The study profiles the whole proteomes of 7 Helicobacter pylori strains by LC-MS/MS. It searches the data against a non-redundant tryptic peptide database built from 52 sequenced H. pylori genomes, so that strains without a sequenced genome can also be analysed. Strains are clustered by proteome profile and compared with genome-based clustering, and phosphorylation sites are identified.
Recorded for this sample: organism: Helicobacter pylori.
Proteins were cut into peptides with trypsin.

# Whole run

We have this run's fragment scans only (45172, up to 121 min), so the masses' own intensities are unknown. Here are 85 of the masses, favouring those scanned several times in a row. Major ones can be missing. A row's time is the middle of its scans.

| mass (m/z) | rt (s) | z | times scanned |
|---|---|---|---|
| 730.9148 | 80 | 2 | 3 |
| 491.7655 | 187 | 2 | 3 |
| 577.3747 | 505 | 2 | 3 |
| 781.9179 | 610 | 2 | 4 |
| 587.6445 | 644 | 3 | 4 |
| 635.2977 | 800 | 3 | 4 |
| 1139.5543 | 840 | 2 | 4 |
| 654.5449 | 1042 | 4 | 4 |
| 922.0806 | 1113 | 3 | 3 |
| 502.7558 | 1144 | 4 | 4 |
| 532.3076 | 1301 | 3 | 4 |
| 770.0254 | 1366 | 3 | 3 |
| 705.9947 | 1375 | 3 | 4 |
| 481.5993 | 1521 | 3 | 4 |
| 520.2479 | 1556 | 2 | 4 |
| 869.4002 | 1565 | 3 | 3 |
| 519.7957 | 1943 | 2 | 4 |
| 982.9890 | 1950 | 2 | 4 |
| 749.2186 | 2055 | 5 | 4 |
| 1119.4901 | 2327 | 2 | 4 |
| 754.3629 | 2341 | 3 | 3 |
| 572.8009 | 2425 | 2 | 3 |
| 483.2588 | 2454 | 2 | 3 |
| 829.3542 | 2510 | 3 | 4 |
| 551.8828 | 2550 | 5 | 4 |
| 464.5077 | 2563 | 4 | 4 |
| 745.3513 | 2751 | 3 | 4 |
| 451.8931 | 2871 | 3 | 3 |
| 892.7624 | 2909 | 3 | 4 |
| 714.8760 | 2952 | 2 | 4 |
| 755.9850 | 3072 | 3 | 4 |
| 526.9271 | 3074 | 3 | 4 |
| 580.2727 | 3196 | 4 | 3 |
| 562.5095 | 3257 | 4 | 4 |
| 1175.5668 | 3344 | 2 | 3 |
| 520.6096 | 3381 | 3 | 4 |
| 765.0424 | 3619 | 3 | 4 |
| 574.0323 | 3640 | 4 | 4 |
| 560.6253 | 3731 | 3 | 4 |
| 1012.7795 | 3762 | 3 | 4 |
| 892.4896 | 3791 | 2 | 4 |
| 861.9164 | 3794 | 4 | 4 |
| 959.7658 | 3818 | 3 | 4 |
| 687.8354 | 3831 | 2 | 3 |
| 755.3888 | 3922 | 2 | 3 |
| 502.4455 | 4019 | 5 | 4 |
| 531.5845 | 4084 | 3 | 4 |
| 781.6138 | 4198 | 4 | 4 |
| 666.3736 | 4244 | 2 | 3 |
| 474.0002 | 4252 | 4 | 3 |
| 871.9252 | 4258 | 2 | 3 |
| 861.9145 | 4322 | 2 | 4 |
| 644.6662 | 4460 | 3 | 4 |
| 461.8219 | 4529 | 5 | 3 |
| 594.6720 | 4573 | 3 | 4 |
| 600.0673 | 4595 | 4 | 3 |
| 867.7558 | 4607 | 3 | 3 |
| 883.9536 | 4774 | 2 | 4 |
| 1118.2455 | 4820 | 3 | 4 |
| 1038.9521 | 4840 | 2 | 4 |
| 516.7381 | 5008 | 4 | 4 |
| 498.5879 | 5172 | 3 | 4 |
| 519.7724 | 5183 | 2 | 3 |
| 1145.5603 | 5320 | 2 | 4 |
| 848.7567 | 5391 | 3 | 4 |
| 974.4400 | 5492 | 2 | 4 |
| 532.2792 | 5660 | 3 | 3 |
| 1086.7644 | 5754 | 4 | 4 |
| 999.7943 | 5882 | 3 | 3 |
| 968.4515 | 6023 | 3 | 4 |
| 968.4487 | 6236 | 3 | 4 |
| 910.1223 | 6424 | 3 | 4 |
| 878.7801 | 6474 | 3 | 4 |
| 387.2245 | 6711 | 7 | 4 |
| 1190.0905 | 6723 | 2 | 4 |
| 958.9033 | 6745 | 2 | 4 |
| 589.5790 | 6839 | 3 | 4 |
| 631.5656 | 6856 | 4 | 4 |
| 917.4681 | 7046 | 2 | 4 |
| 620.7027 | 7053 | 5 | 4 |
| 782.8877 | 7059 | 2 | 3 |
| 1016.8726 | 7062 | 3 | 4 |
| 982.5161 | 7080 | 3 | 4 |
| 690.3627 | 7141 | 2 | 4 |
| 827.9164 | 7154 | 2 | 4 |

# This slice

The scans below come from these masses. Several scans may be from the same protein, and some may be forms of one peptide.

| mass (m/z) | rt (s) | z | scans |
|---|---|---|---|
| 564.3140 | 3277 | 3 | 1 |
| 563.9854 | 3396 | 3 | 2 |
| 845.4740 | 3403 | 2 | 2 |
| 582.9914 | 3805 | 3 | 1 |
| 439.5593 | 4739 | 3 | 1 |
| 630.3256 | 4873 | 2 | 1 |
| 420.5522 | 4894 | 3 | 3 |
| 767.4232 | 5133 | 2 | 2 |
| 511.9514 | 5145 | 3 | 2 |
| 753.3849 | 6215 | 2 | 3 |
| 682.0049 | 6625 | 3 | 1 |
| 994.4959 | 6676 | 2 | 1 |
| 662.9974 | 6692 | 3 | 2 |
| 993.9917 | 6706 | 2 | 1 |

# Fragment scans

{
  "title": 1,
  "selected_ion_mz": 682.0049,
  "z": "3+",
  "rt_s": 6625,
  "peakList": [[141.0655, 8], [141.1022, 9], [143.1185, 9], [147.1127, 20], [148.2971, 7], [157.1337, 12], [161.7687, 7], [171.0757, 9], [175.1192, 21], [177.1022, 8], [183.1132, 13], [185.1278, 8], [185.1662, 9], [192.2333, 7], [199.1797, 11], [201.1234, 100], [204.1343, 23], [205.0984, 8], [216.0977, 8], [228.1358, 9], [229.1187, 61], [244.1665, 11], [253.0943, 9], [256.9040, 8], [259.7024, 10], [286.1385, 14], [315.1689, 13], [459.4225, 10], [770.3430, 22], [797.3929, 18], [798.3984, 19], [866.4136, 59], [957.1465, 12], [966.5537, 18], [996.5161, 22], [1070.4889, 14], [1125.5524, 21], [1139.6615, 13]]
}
Leading candidate: VEGAQSYALELIDH(+57.02)DAQK, very low, 20%; else VEGAQSYALELIDHDAQK(+57.02), very low, 5%; else VEGAQSYALELIDHD(+57.02)AQK, very low, 5%; else VEGAQSYALELID(+57.02)HDAQK, very low, 5%; else other, moderate, 65%
The site of the modification is ambiguous.
Protein: Kinase inhibitor protein (HPATCC43504_00444, A0AAD1G3J1), if the peptide is right
Ion assignments, assuming the first:
- y(1), 147.11
- y(6), 770.34
- y(8), 996.52
- y(9), 1125.55
- b(2), 229.12
- b(3), 286.14
- a(2), 201.12
- int(AL-CO), 157.13
- int(AL), 185.13
- int(QS), 216.10

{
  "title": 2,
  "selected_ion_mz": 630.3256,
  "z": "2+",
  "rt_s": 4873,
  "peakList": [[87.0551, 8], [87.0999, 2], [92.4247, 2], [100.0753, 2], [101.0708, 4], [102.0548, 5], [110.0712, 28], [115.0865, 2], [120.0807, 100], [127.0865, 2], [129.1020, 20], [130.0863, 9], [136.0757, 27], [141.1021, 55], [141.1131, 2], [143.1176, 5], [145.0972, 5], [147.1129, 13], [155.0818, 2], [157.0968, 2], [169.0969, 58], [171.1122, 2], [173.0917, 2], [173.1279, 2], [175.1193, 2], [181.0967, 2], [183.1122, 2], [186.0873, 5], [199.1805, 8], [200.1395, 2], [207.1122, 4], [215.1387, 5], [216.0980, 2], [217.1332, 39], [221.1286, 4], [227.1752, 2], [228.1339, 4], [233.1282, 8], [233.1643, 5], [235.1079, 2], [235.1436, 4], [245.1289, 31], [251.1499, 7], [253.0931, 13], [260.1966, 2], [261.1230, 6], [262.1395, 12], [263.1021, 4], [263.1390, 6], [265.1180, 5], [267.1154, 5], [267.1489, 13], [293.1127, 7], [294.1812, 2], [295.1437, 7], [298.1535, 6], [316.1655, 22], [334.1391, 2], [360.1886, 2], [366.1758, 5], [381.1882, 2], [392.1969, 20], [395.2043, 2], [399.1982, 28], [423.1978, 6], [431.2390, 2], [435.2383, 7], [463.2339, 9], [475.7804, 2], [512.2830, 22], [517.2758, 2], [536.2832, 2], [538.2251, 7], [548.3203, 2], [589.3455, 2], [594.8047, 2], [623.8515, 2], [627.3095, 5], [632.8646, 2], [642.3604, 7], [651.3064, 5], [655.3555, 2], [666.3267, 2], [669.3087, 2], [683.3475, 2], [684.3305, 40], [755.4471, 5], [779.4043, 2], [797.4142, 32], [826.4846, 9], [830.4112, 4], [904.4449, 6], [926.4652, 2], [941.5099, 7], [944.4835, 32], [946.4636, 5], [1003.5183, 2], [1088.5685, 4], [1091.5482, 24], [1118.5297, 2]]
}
Leading candidate: APFFLGDLHDK, very high, 99%
Protein: Kinase inhibitor protein (HPATCC43504_00444, A0AAD1G3J1)
Ion assignments:
- y(1), 147.11
- y(2), 262.14
- y(3), 399.20
- y(4), 512.28
- y(5), 627.31
- y(6), 684.33
- y(7), 797.41
- y(8), 944.48
- y(9), 1091.55
- y(10)^2, 594.80
- b(2), 169.10
- b(3), 316.17
- b(4), 463.23
- y(1)-H2O, 129.10
- y(1)-NH3, 130.09
- y(3)-H2O, 381.19
- y(6)-H2O, 666.33
- y(7)-H2O, 779.40
- y(8)-H2O, 926.47
- b(3)-H2O, 298.15
- a(2), 141.10
- a(4), 435.24
- int(LG-CO), 143.12
- int(LG), 171.11
- int(PF-CO), 217.13
- int(PF), 245.13
- int(LH), 251.15
- int(HD), 253.09
- int(FF-CO), 267.15
- int(FF), 295.14
- int(DLH), 366.18
- int(PFF), 392.20
- int(GDLH), 423.20
- imm H, 110.07
- imm F, 120.08

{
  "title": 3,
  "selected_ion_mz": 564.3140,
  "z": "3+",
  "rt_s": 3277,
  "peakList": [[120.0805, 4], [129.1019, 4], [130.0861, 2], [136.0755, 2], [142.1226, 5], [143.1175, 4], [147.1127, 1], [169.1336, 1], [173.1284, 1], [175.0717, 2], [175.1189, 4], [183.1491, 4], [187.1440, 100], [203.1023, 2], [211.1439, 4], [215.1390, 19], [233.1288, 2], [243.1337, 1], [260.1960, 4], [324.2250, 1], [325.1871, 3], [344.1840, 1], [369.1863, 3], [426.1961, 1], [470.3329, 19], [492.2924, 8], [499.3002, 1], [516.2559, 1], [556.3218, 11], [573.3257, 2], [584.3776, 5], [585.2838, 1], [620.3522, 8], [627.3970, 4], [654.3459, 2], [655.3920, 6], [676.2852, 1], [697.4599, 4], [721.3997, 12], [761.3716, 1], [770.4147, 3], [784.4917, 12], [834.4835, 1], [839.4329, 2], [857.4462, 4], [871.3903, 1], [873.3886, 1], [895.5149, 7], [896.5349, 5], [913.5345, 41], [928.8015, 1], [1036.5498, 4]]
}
Leading candidate: RITQGVN(+0.98)SLTQGFIR, very high, 99%
Protein: Kinase inhibitor protein (HPATCC43504_00444, A0AAD1G3J1)
Ion assignments:
- y(1), 175.12
- y(4), 492.29
- y(5), 620.35
- y(6), 721.40
- y(7), 834.48
- y(9), 1036.55
- b(4), 499.30
- b(5), 556.32
- b(6), 655.39
- b(7), 770.41
- b(8), 857.45
- b(8)-H2O, 839.43
- a(6), 627.40
- imm F, 120.08

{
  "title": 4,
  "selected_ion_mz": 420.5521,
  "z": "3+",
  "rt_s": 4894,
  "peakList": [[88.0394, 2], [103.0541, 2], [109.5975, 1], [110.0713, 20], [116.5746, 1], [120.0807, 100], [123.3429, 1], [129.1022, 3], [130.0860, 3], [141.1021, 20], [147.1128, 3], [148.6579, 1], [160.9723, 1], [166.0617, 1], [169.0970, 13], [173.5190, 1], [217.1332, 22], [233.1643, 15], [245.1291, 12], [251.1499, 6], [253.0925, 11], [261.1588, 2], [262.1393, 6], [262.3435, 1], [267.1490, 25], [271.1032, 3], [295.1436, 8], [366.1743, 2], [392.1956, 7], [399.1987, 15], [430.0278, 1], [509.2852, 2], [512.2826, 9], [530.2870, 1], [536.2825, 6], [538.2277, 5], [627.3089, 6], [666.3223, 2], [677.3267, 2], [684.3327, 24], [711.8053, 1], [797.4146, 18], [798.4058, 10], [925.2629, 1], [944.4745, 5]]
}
The same neutral mass as scan 2, at another charge and at about the same time. Recurring here: scan 2's y(1), y(2), y(3), y(4), y(5), y(6), y(7) and y(8).
Leading candidate: APFFLGDLHDK, very high, 99%
Protein: Kinase inhibitor protein (HPATCC43504_00444, A0AAD1G3J1)
Ion assignments:
- y(1), 147.11
- y(2), 262.14
- y(3), 399.20
- y(4), 512.28
- y(5), 627.31
- y(6), 684.33
- y(7), 797.41
- y(8), 944.47
- b(2), 169.10
- y(1)-H2O, 129.10
- y(1)-NH3, 130.09
- y(6)-H2O, 666.32
- a(2), 141.10
- int(PF-CO), 217.13
- int(FL-CO), 233.16
- int(PF), 245.13
- int(LH), 251.15
- int(HD), 253.09
- int(FL), 261.16
- int(FF-CO), 267.15
- int(FF), 295.14
- int(DLH), 366.17
- int(PFF), 392.20
- int(PFFLGD), 677.33
- imm D, 88.04
- imm H, 110.07
- imm F, 120.08

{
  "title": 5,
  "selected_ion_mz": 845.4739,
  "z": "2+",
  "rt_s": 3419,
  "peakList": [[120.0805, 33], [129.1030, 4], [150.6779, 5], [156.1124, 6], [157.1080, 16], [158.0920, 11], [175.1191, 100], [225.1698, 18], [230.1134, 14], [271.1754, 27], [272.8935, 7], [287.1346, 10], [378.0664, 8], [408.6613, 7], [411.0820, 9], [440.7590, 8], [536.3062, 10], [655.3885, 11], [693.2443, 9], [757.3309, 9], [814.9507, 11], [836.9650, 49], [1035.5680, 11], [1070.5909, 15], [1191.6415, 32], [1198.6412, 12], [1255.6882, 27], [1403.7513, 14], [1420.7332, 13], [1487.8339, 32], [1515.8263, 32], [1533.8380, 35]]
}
Relative to scan 3, this peptide measures about 0.99 Da lighter. The peaks in common include that scan's b(6) and y(1). Shifted by that mass: that scan's y(9) to 1035.57.
Leading candidate: RITQGVNSLTQGFIR, very high, 99%
Protein: Kinase inhibitor protein (HPATCC43504_00444, A0AAD1G3J1)
Ion assignments:
- y(1), 175.12
- y(9), 1035.57
- y(11), 1191.64
- y(13), 1420.73
- y(14), 1533.84
- b(6), 655.39
- b(10), 1070.59
- b(11), 1198.64
- b(12), 1255.69
- b(14), 1515.83
- y(1)-H2O, 157.11
- y(1)-NH3, 158.09
- y(2)-NH3, 271.18
- y(13)-NH3, 1403.75
- a(14), 1487.83
- prec-NH3^2, 836.97
- int(TQ), 230.11
- int(TQG), 287.13
- imm F, 120.08

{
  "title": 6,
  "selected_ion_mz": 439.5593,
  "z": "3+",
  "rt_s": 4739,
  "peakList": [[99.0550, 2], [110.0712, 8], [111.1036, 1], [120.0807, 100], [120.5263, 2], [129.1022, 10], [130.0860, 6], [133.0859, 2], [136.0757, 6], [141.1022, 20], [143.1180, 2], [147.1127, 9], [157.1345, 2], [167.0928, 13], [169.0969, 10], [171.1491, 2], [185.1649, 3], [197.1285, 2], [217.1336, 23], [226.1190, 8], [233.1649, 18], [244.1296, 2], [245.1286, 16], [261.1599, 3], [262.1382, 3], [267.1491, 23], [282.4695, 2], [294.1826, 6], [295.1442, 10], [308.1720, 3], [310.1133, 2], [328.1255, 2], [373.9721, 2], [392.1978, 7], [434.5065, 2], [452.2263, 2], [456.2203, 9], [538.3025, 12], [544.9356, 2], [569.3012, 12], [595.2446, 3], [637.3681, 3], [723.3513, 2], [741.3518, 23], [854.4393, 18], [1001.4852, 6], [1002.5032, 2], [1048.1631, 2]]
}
Compared with scan 2, this peptide measures about 57.02 Da heavier. Shared peaks include scan 2's b(2), y(1) and y(2). Moved by the same mass: that scan's y(3) to 456.22, y(4) to 569.30, y(6) to 741.35, y(7) to 854.44.
Leading candidate: APFFLGDLH(+57.02)DK, moderate, 75%; else other, very low, 25%
Protein: Kinase inhibitor protein (HPATCC43504_00444, A0AAD1G3J1), if the peptide is right
Ion assignments:
- y(1), 147.11
- y(2), 262.14
- y(3), 456.22
- y(4), 569.30
- y(6), 741.35
- y(7), 854.44
- b(2), 169.10
- y(1)-H2O, 129.10
- y(1)-NH3, 130.09
- y(2)-H2O, 244.13
- y(6)-H2O, 723.35
- a(2), 141.10
- int(PF-CO), 217.13
- int(FL-CO), 233.16
- int(PF), 245.13
- int(FL), 261.16
- int(FF-CO), 267.15
- int(FF), 295.14
- int(LH(+57.02)), 308.17
- int(H(+57.02)D), 310.11
- int(PFF), 392.20
- imm H, 110.07
- imm F, 120.08

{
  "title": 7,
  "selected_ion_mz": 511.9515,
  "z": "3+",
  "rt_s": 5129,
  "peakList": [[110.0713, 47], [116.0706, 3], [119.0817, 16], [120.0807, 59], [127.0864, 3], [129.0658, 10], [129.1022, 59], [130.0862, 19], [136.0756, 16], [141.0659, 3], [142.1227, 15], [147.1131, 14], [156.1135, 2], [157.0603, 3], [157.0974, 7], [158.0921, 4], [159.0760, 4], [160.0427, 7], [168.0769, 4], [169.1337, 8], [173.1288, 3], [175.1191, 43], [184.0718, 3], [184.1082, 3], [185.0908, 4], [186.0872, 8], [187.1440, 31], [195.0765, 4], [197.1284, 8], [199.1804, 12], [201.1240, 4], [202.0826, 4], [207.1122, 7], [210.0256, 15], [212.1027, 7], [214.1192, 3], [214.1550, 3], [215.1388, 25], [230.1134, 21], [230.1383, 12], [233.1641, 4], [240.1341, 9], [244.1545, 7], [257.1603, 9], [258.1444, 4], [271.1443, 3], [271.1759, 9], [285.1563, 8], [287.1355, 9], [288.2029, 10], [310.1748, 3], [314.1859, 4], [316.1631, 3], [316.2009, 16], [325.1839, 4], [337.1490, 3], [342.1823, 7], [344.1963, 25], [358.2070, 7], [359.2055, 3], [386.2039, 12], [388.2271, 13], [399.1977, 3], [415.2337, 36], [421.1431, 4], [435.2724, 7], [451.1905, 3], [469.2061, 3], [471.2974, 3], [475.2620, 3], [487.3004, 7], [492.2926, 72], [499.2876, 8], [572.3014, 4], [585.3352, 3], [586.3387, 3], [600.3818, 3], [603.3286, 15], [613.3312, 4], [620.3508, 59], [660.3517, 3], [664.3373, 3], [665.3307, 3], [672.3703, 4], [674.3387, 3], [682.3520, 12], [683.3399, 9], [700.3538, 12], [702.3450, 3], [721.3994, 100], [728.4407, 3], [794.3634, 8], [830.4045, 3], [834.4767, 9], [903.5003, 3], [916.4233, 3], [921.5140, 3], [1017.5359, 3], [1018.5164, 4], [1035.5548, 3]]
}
Against scan 5, this peptide measures about 156.10 Da lighter. The peaks in common include that scan's y(1) and y(9). Moved by the same mass: scan 5's b(6) to 499.29 (b(5) here).
Leading candidate: ITQGVNSLTQGFIR, very high, 99%
Protein: Kinase inhibitor protein (HPATCC43504_00444, A0AAD1G3J1)
Ion assignments:
- y(1), 175.12
- y(2), 288.20
- y(3), 435.27
- y(4), 492.29
- y(5), 620.35
- y(6), 721.40
- y(7), 834.48
- y(8), 921.51
- y(9), 1035.55
- y(12)^2, 660.35
- b(2), 215.14
- b(5), 499.29
- b(6), 613.33
- y(1)-NH3, 158.09
- y(2)-NH3, 271.18
- y(4)-NH3, 475.26
- y(5)-NH3, 603.33
- y(8)-H2O, 903.50
- b(2)-H2O, 197.13
- b(3)-H2O, 325.18
- b(7)-H2O, 682.35
- b(7)-NH3, 683.34
- a(2), 187.14
- a(6), 585.34
- int(GV-CO), 129.10
- int(GV), 157.10
- int(SL-CO), 173.13
- int(NS-H2O), 184.07
- int(QG), 186.09
- int(SL), 201.12
- int(NS), 202.08
- int(TQ-H2O), 212.10
- int(VN), 214.12
- int(TQ), 230.11
- int(QGV), 285.16
- int(TQG), 287.14
- int(TQGV), 386.20
- int(QGVN), 399.20
- imm F, 120.08

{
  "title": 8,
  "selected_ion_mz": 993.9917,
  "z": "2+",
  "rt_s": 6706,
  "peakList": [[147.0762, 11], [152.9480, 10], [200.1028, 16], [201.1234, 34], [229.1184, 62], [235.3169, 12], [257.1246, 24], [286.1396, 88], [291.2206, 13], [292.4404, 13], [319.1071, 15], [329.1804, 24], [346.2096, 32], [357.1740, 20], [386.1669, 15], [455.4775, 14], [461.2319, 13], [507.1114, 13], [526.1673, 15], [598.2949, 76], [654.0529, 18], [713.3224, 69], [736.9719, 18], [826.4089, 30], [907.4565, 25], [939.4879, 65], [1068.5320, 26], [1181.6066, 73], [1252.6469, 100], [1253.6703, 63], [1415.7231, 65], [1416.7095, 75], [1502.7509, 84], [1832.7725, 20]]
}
Leading candidate: VEGAQSYALELIDHDAQK, very high, 99%
Protein: Kinase inhibitor protein (HPATCC43504_00444, A0AAD1G3J1)
Ion assignments:
- y(3), 346.21
- y(4), 461.23
- y(5), 598.29
- y(6), 713.32
- y(7), 826.41
- y(8), 939.49
- y(9), 1068.53
- y(10), 1181.61
- y(11), 1252.65
- y(12), 1415.72
- y(13), 1502.75
- b(2), 229.12
- b(3), 286.14
- b(4), 357.17
- y(3)-NH3, 329.18
- a(2), 201.12
- int(AQ), 200.10
- int(GAQ), 257.12
- int(EGAQ), 386.17

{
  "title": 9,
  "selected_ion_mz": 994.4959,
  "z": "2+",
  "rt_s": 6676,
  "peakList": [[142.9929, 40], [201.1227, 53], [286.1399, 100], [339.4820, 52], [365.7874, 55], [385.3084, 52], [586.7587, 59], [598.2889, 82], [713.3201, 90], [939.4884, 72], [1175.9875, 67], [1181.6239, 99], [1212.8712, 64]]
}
Leading candidate: VEGAQSYALELIDHDAQK at M+1, high, 90%
Protein: Kinase inhibitor protein (HPATCC43504_00444, A0AAD1G3J1)
Ion assignments:
- y(5), 598.29
- y(6), 713.32
- y(8), 939.49
- y(10), 1181.62
- b(3), 286.14
- a(2), 201.12

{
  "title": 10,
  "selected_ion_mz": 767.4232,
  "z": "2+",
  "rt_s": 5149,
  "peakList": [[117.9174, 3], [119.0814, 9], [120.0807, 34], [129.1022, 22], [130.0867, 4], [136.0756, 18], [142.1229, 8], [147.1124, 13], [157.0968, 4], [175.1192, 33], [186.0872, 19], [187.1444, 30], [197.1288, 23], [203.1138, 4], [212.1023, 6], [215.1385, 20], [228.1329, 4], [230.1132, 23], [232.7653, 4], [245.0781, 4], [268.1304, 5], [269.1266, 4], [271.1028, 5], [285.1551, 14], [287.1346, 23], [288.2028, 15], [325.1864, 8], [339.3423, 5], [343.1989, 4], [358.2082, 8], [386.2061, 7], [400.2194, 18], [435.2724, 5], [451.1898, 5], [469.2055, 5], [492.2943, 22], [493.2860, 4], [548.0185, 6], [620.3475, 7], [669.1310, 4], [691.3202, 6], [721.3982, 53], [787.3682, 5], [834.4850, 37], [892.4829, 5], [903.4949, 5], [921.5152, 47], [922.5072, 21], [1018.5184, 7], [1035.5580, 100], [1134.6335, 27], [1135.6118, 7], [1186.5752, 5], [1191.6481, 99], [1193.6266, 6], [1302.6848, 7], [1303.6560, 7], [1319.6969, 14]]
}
The same neutral mass as scan 7, in a different charge state and at about the same time. Recurring here: scan 7's y(2), y(3), y(4), y(5), y(6), y(7), y(8) and y(9).
Leading candidate: ITQGVNSLTQGFIR, very high, 99%
Protein: Kinase inhibitor protein (HPATCC43504_00444, A0AAD1G3J1)
Ion assignments:
- y(1), 175.12
- y(2), 288.20
- y(3), 435.27
- y(4), 492.29
- y(5), 620.35
- y(6), 721.40
- y(7), 834.49
- y(8), 921.52
- y(9), 1035.56
- y(10), 1134.63
- y(11), 1191.65
- y(12), 1319.70
- b(2), 215.14
- b(3), 343.20
- b(4), 400.22
- y(8)-H2O, 903.49
- y(9)-NH3, 1018.52
- y(12)-NH3, 1302.68
- b(2)-H2O, 197.13
- b(3)-H2O, 325.19
- a(2), 187.14
- int(GV-CO), 129.10
- int(GV), 157.10
- int(QG), 186.09
- int(TQ-H2O), 212.10
- int(TQ), 230.11
- int(TQG-H2O), 269.13
- int(QGV), 285.16
- int(TQG), 287.13
- int(TQGV), 386.21
- imm F, 120.08

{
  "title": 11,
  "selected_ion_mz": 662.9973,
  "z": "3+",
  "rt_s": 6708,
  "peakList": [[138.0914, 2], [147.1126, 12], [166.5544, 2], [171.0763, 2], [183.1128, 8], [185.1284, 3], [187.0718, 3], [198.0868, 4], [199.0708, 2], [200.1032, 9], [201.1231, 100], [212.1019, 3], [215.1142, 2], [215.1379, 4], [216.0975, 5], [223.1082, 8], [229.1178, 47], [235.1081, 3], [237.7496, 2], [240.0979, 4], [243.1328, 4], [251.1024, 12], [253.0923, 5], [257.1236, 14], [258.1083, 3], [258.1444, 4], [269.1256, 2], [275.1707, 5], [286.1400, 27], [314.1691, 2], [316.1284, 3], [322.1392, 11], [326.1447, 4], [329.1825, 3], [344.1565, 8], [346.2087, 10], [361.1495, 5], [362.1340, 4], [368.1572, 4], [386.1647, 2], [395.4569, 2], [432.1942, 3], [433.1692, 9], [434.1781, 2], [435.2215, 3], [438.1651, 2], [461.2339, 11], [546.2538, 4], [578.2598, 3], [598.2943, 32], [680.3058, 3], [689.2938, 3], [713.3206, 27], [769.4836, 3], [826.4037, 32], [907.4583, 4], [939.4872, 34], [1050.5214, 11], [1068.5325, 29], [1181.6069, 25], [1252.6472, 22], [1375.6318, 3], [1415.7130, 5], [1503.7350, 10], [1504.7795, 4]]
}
Same neutral mass as scan 8, in a different charge state and at about the same time. Shared peaks include that scan's y(5), y(6), y(7), y(8), y(9), y(10), y(11) and y(12).
Leading candidate: VEGAQSYALELIDHDAQK, very high, 99%
Protein: Kinase inhibitor protein (HPATCC43504_00444, A0AAD1G3J1)
Ion assignments:
- y(1), 147.11
- y(2), 275.17
- y(2)^2, 138.09
- y(3), 346.21
- y(4), 461.23
- y(5), 598.29
- y(6), 713.32
- y(7), 826.40
- y(8), 939.49
- y(9), 1068.53
- y(10), 1181.61
- y(11), 1252.65
- y(12), 1415.71
- b(2), 229.12
- b(3), 286.14
- y(3)-NH3, 329.18
- y(9)-H2O, 1050.52
- a(2), 201.12
- a(3), 258.14
- int(AL), 185.13
- int(EG), 187.07
- int(QS-H2O), 198.09
- int(AQ), 200.10
- int(LE-CO), 215.14
- int(QS), 216.10
- int(SY-CO), 223.11
- int(YA), 235.11
- int(EGA-H2O), 240.10
- int(LE), 243.13
- int(SY), 251.10
- int(DH), 253.09
- int(GAQ), 257.12
- int(EGA), 258.11
- int(ALE), 314.17
- int(SYA), 322.14
- int(GAQS), 344.16
- int(EGAQ), 386.16
- int(SYAL), 435.22

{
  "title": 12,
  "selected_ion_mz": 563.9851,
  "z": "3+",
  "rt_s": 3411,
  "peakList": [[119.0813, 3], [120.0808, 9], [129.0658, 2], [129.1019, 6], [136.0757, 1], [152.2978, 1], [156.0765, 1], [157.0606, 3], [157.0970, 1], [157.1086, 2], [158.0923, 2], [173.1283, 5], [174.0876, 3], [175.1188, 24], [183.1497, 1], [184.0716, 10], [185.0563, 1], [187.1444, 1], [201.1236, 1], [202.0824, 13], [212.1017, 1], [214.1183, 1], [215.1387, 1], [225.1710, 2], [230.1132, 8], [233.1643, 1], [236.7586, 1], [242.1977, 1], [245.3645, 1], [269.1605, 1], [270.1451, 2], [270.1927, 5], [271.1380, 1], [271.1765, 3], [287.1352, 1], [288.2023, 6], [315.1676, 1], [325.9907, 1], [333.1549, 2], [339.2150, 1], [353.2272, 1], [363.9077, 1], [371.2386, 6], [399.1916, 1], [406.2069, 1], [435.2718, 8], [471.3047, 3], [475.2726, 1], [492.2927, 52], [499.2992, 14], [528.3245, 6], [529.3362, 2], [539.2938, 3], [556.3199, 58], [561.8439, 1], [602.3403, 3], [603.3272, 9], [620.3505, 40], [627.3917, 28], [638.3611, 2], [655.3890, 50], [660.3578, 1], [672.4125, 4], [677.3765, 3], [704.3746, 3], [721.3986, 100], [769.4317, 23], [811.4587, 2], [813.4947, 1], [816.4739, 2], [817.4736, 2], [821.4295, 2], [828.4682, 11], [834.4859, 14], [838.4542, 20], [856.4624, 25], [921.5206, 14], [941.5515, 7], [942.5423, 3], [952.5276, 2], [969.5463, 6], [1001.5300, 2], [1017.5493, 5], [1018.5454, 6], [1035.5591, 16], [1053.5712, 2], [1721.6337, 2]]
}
Same neutral mass as scan 5, at another charge and at about the same time. Recurring here: scan 5's b(6), y(1) and y(9).
Leading candidate: RITQGVNSLTQGFIR, very high, 99%
Protein: Kinase inhibitor protein (HPATCC43504_00444, A0AAD1G3J1)
Ion assignments:
- y(1), 175.12
- y(2), 288.20
- y(3), 435.27
- y(4), 492.29
- y(5), 620.35
- y(6), 721.40
- y(7), 834.49
- y(8), 921.52
- y(9), 1035.56
- y(12)^2, 660.36
- b(2), 270.19
- b(3), 371.24
- b(4), 499.30
- b(5), 556.32
- b(6), 655.39
- b(7), 769.43
- b(8), 856.46
- b(9), 969.55
- y(1)-H2O, 157.11
- y(1)-NH3, 158.09
- y(2)-NH3, 271.18
- y(5)-NH3, 603.33
- y(6)-NH3, 704.37
- y(7)-H2O, 816.47
- y(9)-H2O, 1017.55
- b(3)-H2O, 353.23
- b(5)-NH3, 539.29
- b(6)-NH3, 638.36
- b(8)-H2O, 838.45
- b(9)-NH3, 952.53
- b(10)-NH3, 1053.57
- a(2), 242.20
- a(4), 471.30
- a(5), 528.32
- a(6), 627.39
- a(8), 828.47
- a(9), 941.55
- int(GV-CO), 129.10
- int(GV), 157.10
- int(SL-CO), 173.13
- int(NS-CO), 174.09
- int(NS-H2O), 184.07
- int(IT-CO), 187.14
- int(SL), 201.12
- int(NS), 202.08
- int(TQ-H2O), 212.10
- int(VN), 214.12
- int(IT), 215.14
- int(TQ), 230.11
- int(GVN), 271.14
- int(TQG), 287.14
- int(NSL), 315.17
- int(QGF), 333.15
- imm F, 120.08
- y(9)-H2O isotope, 1018.55

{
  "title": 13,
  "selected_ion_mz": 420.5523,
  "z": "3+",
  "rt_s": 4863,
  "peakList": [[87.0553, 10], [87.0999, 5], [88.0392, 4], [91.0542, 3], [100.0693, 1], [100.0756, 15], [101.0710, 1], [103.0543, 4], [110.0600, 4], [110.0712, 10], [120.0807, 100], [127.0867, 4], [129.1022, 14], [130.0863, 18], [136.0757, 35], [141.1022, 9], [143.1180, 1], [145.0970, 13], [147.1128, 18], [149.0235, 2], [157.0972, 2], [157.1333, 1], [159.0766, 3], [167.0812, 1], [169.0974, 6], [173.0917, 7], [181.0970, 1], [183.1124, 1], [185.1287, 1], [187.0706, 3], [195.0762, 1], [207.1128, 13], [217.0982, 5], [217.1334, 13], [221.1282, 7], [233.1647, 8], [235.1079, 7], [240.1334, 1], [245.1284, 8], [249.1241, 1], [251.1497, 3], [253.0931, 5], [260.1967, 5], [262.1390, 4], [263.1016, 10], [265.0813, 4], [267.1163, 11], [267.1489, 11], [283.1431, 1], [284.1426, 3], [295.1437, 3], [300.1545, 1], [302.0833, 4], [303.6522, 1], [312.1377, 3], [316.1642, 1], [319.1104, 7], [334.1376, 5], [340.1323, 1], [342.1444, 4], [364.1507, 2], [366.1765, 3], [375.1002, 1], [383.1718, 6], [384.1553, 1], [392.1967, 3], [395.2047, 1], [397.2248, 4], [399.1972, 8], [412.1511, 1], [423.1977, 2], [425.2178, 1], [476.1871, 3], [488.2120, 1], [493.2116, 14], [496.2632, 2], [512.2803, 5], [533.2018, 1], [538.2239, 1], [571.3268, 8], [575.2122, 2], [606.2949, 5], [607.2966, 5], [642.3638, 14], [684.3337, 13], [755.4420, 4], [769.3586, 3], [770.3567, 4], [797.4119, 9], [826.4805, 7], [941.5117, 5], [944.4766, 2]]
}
The same precursor as scan 4. Shared peaks include that scan's b(2), y(1), y(2), y(3), y(4), y(6), y(7) and y(8).
Leading candidate: APFFLGDLHDK, very high, 99%
Protein: Kinase inhibitor protein (HPATCC43504_00444, A0AAD1G3J1)
Ion assignments:
- y(1), 147.11
- y(2), 262.14
- y(3), 399.20
- y(4), 512.28
- y(6), 684.33
- y(7), 797.41
- y(8), 944.48
- b(2), 169.10
- b(3), 316.16
- y(1)-H2O, 129.10
- y(1)-NH3, 130.09
- a(2), 141.10
- int(DLH), 366.18
- int(PFF), 392.20
- int(GDLH), 423.20
- imm D, 88.04
- imm H, 110.07
- imm F, 120.08

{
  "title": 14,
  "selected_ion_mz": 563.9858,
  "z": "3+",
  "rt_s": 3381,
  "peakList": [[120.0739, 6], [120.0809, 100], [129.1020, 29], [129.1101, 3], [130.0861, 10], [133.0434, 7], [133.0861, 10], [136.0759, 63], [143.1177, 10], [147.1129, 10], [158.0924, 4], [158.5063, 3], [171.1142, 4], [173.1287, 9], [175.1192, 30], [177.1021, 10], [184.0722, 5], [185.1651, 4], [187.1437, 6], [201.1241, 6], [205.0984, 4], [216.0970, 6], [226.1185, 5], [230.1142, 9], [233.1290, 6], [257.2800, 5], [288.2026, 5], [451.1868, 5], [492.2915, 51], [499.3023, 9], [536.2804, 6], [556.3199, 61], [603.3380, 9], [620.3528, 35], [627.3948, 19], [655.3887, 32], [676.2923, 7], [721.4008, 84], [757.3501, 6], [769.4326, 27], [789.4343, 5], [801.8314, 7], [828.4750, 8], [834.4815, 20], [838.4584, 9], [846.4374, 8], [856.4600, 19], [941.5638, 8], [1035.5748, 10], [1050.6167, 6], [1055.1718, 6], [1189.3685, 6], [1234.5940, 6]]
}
The same precursor as scan 12. The peaks in common include that scan's b(7), b(8), y(1), y(2), y(4), y(5), y(6) and y(7).
Leading candidate: RITQGVNSLTQGFIR, very high, 99%
Protein: Kinase inhibitor protein (HPATCC43504_00444, A0AAD1G3J1)
Ion assignments:
- y(1), 175.12
- y(2), 288.20
- y(4), 492.29
- y(5), 620.35
- y(6), 721.40
- y(7), 834.48
- b(4), 499.30
- b(5), 556.32
- b(6), 655.39
- b(7), 769.43
- b(8), 856.46
- y(1)-NH3, 158.09
- b(8)-H2O, 838.46
- a(6), 627.39
- a(8), 828.48
- int(SL-CO), 173.13
- int(GF-CO), 177.10
- int(SL), 201.12
- int(GF), 205.10
- int(TQ), 230.11
- imm F, 120.08

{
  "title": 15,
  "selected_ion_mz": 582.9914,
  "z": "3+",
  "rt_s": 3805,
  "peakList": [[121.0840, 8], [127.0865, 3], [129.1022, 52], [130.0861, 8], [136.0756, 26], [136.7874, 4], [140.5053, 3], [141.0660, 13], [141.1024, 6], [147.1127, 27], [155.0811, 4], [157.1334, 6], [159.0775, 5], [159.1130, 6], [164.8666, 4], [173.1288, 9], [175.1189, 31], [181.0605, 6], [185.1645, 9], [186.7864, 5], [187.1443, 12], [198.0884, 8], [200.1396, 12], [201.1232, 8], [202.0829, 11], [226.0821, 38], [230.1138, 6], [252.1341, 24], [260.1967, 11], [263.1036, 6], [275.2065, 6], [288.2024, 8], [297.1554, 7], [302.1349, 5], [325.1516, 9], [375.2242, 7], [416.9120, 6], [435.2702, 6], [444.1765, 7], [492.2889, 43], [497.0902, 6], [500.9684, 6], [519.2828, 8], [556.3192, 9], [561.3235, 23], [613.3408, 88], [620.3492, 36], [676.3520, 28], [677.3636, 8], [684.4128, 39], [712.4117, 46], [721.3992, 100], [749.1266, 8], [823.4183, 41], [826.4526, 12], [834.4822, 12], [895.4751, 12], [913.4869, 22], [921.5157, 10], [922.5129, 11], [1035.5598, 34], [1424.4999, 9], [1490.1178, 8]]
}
Against scan 14, the neutral mass is about 57.02 Da heavier. Shared peaks include scan 14's y(1), y(2), y(4), y(5), y(6) and y(7). Moved by the same mass: that scan's b(4) to 556.32, b(5) to 613.34, b(6) to 712.41, b(7) to 826.45, b(8) to 913.49.
Leading candidate: (+57.02)-RITQGVNSLTQGFIR, moderate, 65%; else other, very low, 35%
Protein: Kinase inhibitor protein (HPATCC43504_00444, A0AAD1G3J1), if the peptide is right
Ion assignments:
- y(1), 175.12
- y(2), 288.20
- y(3), 435.27
- y(4), 492.29
- y(5), 620.35
- y(6), 721.40
- y(7), 834.48
- y(8), 921.52
- y(9), 1035.56
- b(4), 556.32
- b(5), 613.34
- b(6), 712.41
- b(7), 826.45
- b(8), 913.49
- b(8)-H2O, 895.48
- a(6), 684.41
- int(SL-CO), 173.13
- int(SL), 201.12
- int(NS), 202.08
- int(TQ), 230.11
- y(8) isotope, 922.51

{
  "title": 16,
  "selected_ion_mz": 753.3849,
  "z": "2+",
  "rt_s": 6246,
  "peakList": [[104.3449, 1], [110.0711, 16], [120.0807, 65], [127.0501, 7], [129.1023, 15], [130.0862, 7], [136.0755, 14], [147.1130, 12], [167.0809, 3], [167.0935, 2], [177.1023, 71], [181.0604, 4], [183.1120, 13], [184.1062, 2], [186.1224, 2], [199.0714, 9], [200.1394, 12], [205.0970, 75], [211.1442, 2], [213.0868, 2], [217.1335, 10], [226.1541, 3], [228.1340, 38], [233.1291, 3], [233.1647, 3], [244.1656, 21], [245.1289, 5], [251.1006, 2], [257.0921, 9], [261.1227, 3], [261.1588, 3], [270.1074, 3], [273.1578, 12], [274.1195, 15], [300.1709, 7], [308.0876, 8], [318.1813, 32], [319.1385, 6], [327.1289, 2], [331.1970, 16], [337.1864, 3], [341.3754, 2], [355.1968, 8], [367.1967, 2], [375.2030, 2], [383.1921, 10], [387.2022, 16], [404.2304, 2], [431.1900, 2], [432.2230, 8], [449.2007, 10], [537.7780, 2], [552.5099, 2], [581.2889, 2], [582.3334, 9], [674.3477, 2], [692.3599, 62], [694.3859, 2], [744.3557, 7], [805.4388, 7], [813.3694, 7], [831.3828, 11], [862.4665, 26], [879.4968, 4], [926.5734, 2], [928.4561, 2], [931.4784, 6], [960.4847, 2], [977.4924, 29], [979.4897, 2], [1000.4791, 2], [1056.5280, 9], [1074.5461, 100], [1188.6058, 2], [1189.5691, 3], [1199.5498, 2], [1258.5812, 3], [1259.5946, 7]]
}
Leading candidate: GFLNPN(+0.98)GLPTYSPK, very high, 99%
Protein: Kinase inhibitor protein (HPATCC43504_00444, A0AAD1G3J1)
Ion assignments:
- y(1), 147.11
- y(2), 244.17
- y(3), 331.20
- y(6), 692.36
- y(7), 805.44
- y(8), 862.47
- y(9), 977.49
- y(10), 1074.55
- y(10)^2, 537.78
- b(2), 205.10
- b(3), 318.18
- b(4), 432.22
- y(1)-H2O, 129.10
- y(1)-NH3, 130.09
- y(2)-H2O, 226.15
- y(6)-H2O, 674.35
- y(10)-H2O, 1056.53
- b(3)-H2O, 300.17
- a(2), 177.10
- a(4), 404.23
- int(LN-CO), 200.14
- int(LP), 211.14
- int(PN(+0.98)), 213.09
- int(LN), 228.13
- int(FL-CO), 233.16
- int(YS), 251.10
- int(FL), 261.16
- int(PN(+0.98)G), 270.11
- int(NPN(+0.98)), 327.13
- int(FLN), 375.20
- int(PN(+0.98)GL), 383.19
- int(PTYS), 449.20
- int(PN(+0.98)GLPT), 581.29
- imm F, 120.08
- imm Y, 136.08

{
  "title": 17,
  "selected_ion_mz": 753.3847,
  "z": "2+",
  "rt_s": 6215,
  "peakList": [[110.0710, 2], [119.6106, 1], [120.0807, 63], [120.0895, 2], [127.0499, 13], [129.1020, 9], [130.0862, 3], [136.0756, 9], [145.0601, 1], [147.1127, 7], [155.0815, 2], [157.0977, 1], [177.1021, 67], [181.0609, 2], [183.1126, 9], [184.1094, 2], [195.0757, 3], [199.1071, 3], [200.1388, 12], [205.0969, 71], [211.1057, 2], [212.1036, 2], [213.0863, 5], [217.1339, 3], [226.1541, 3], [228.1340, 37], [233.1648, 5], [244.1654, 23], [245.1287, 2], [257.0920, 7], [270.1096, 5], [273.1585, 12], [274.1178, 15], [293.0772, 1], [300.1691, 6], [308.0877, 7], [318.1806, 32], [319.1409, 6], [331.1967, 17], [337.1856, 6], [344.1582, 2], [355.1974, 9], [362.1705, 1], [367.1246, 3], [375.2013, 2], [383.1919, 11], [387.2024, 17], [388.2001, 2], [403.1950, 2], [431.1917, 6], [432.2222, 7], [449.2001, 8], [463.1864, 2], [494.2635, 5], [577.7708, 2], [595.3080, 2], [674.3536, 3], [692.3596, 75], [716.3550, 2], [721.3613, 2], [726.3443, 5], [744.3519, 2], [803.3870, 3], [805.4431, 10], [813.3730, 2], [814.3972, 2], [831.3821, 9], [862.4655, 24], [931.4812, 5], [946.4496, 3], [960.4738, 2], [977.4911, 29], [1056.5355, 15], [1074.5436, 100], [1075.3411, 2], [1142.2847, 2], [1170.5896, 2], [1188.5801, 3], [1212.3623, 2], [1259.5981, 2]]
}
The same precursor as scan 16. Shared peaks include scan 16's y(1), y(2), y(3), y(6), y(7), y(8), y(9) and y(10).
Leading candidate: GFLNPN(+0.98)GLPTYSPK, very high, 99%
Protein: Kinase inhibitor protein (HPATCC43504_00444, A0AAD1G3J1)
Ion assignments:
- y(1), 147.11
- y(2), 244.17
- y(3), 331.20
- y(4), 494.26
- y(5), 595.31
- y(6), 692.36
- y(7), 805.44
- y(8), 862.47
- y(9), 977.49
- y(10), 1074.54
- y(11), 1188.58
- b(2), 205.10
- b(3), 318.18
- b(4), 432.22
- y(1)-H2O, 129.10
- y(1)-NH3, 130.09
- y(2)-H2O, 226.15
- y(6)-H2O, 674.35
- y(9)-NH3, 960.47
- y(10)-H2O, 1056.54
- y(13)-NH3^2, 716.36
- b(3)-H2O, 300.17
- a(2), 177.10
- int(NP-CO), 184.11
- int(PT), 199.11
- int(LN-CO), 200.14
- int(NP), 212.10
- int(PN(+0.98)), 213.09
- int(LN), 228.13
- int(PN(+0.98)G), 270.11
- int(PTY-H2O), 344.16
- int(PTY), 362.17
- int(FLN), 375.20
- int(PN(+0.98)GL), 383.19
- int(PTYS), 449.20
- imm F, 120.08
- imm Y, 136.08

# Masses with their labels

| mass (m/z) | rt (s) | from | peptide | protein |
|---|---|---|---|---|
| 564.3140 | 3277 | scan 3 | RITQGVN(+0.98)SLTQGFIR | Kinase inhibitor protein (A0AAD1G3J1) |
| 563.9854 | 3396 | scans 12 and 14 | RITQGVNSLTQGFIR | Kinase inhibitor protein (A0AAD1G3J1) |
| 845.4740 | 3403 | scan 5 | RITQGVNSLTQGFIR | Kinase inhibitor protein (A0AAD1G3J1) |
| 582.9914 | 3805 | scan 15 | (+57.02)-RITQGVNSLTQGFIR (uncertain) | Kinase inhibitor protein (A0AAD1G3J1), if the peptide is right |
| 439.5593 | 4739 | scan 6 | APFFLGDLH(+57.02)DK (uncertain) | Kinase inhibitor protein (A0AAD1G3J1), if the peptide is right |
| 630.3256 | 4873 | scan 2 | APFFLGDLHDK | Kinase inhibitor protein (A0AAD1G3J1) |
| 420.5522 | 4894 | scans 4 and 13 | APFFLGDLHDK | Kinase inhibitor protein (A0AAD1G3J1) |
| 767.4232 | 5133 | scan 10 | ITQGVNSLTQGFIR | Kinase inhibitor protein (A0AAD1G3J1) |
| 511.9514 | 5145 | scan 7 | ITQGVNSLTQGFIR | Kinase inhibitor protein (A0AAD1G3J1) |
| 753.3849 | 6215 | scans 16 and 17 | GFLNPN(+0.98)GLPTYSPK | Kinase inhibitor protein (A0AAD1G3J1) |
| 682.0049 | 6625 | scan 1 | VEGAQSYALELIDH(+57.02)DAQK (only a guess) | Kinase inhibitor protein (A0AAD1G3J1), if the peptide is right |
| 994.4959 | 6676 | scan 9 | VEGAQSYALELIDHDAQK at M+1 | Kinase inhibitor protein (A0AAD1G3J1) |
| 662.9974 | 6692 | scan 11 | VEGAQSYALELIDHDAQK | Kinase inhibitor protein (A0AAD1G3J1) |
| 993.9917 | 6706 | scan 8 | VEGAQSYALELIDHDAQK | Kinase inhibitor protein (A0AAD1G3J1) |

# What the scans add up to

- Scans 2, 3, 4, 5, 7, 8, 9, 10, 11, 12, 13, 14, 16 and 17: 5 peptides of Kinase inhibitor protein (HPATCC43504_00444, A0AAD1G3J1). These scans cover residues 27-40, 46-63, 92-106 and 152-162 of its 183 residues. Scans 1, 6 and 15 may belong here too.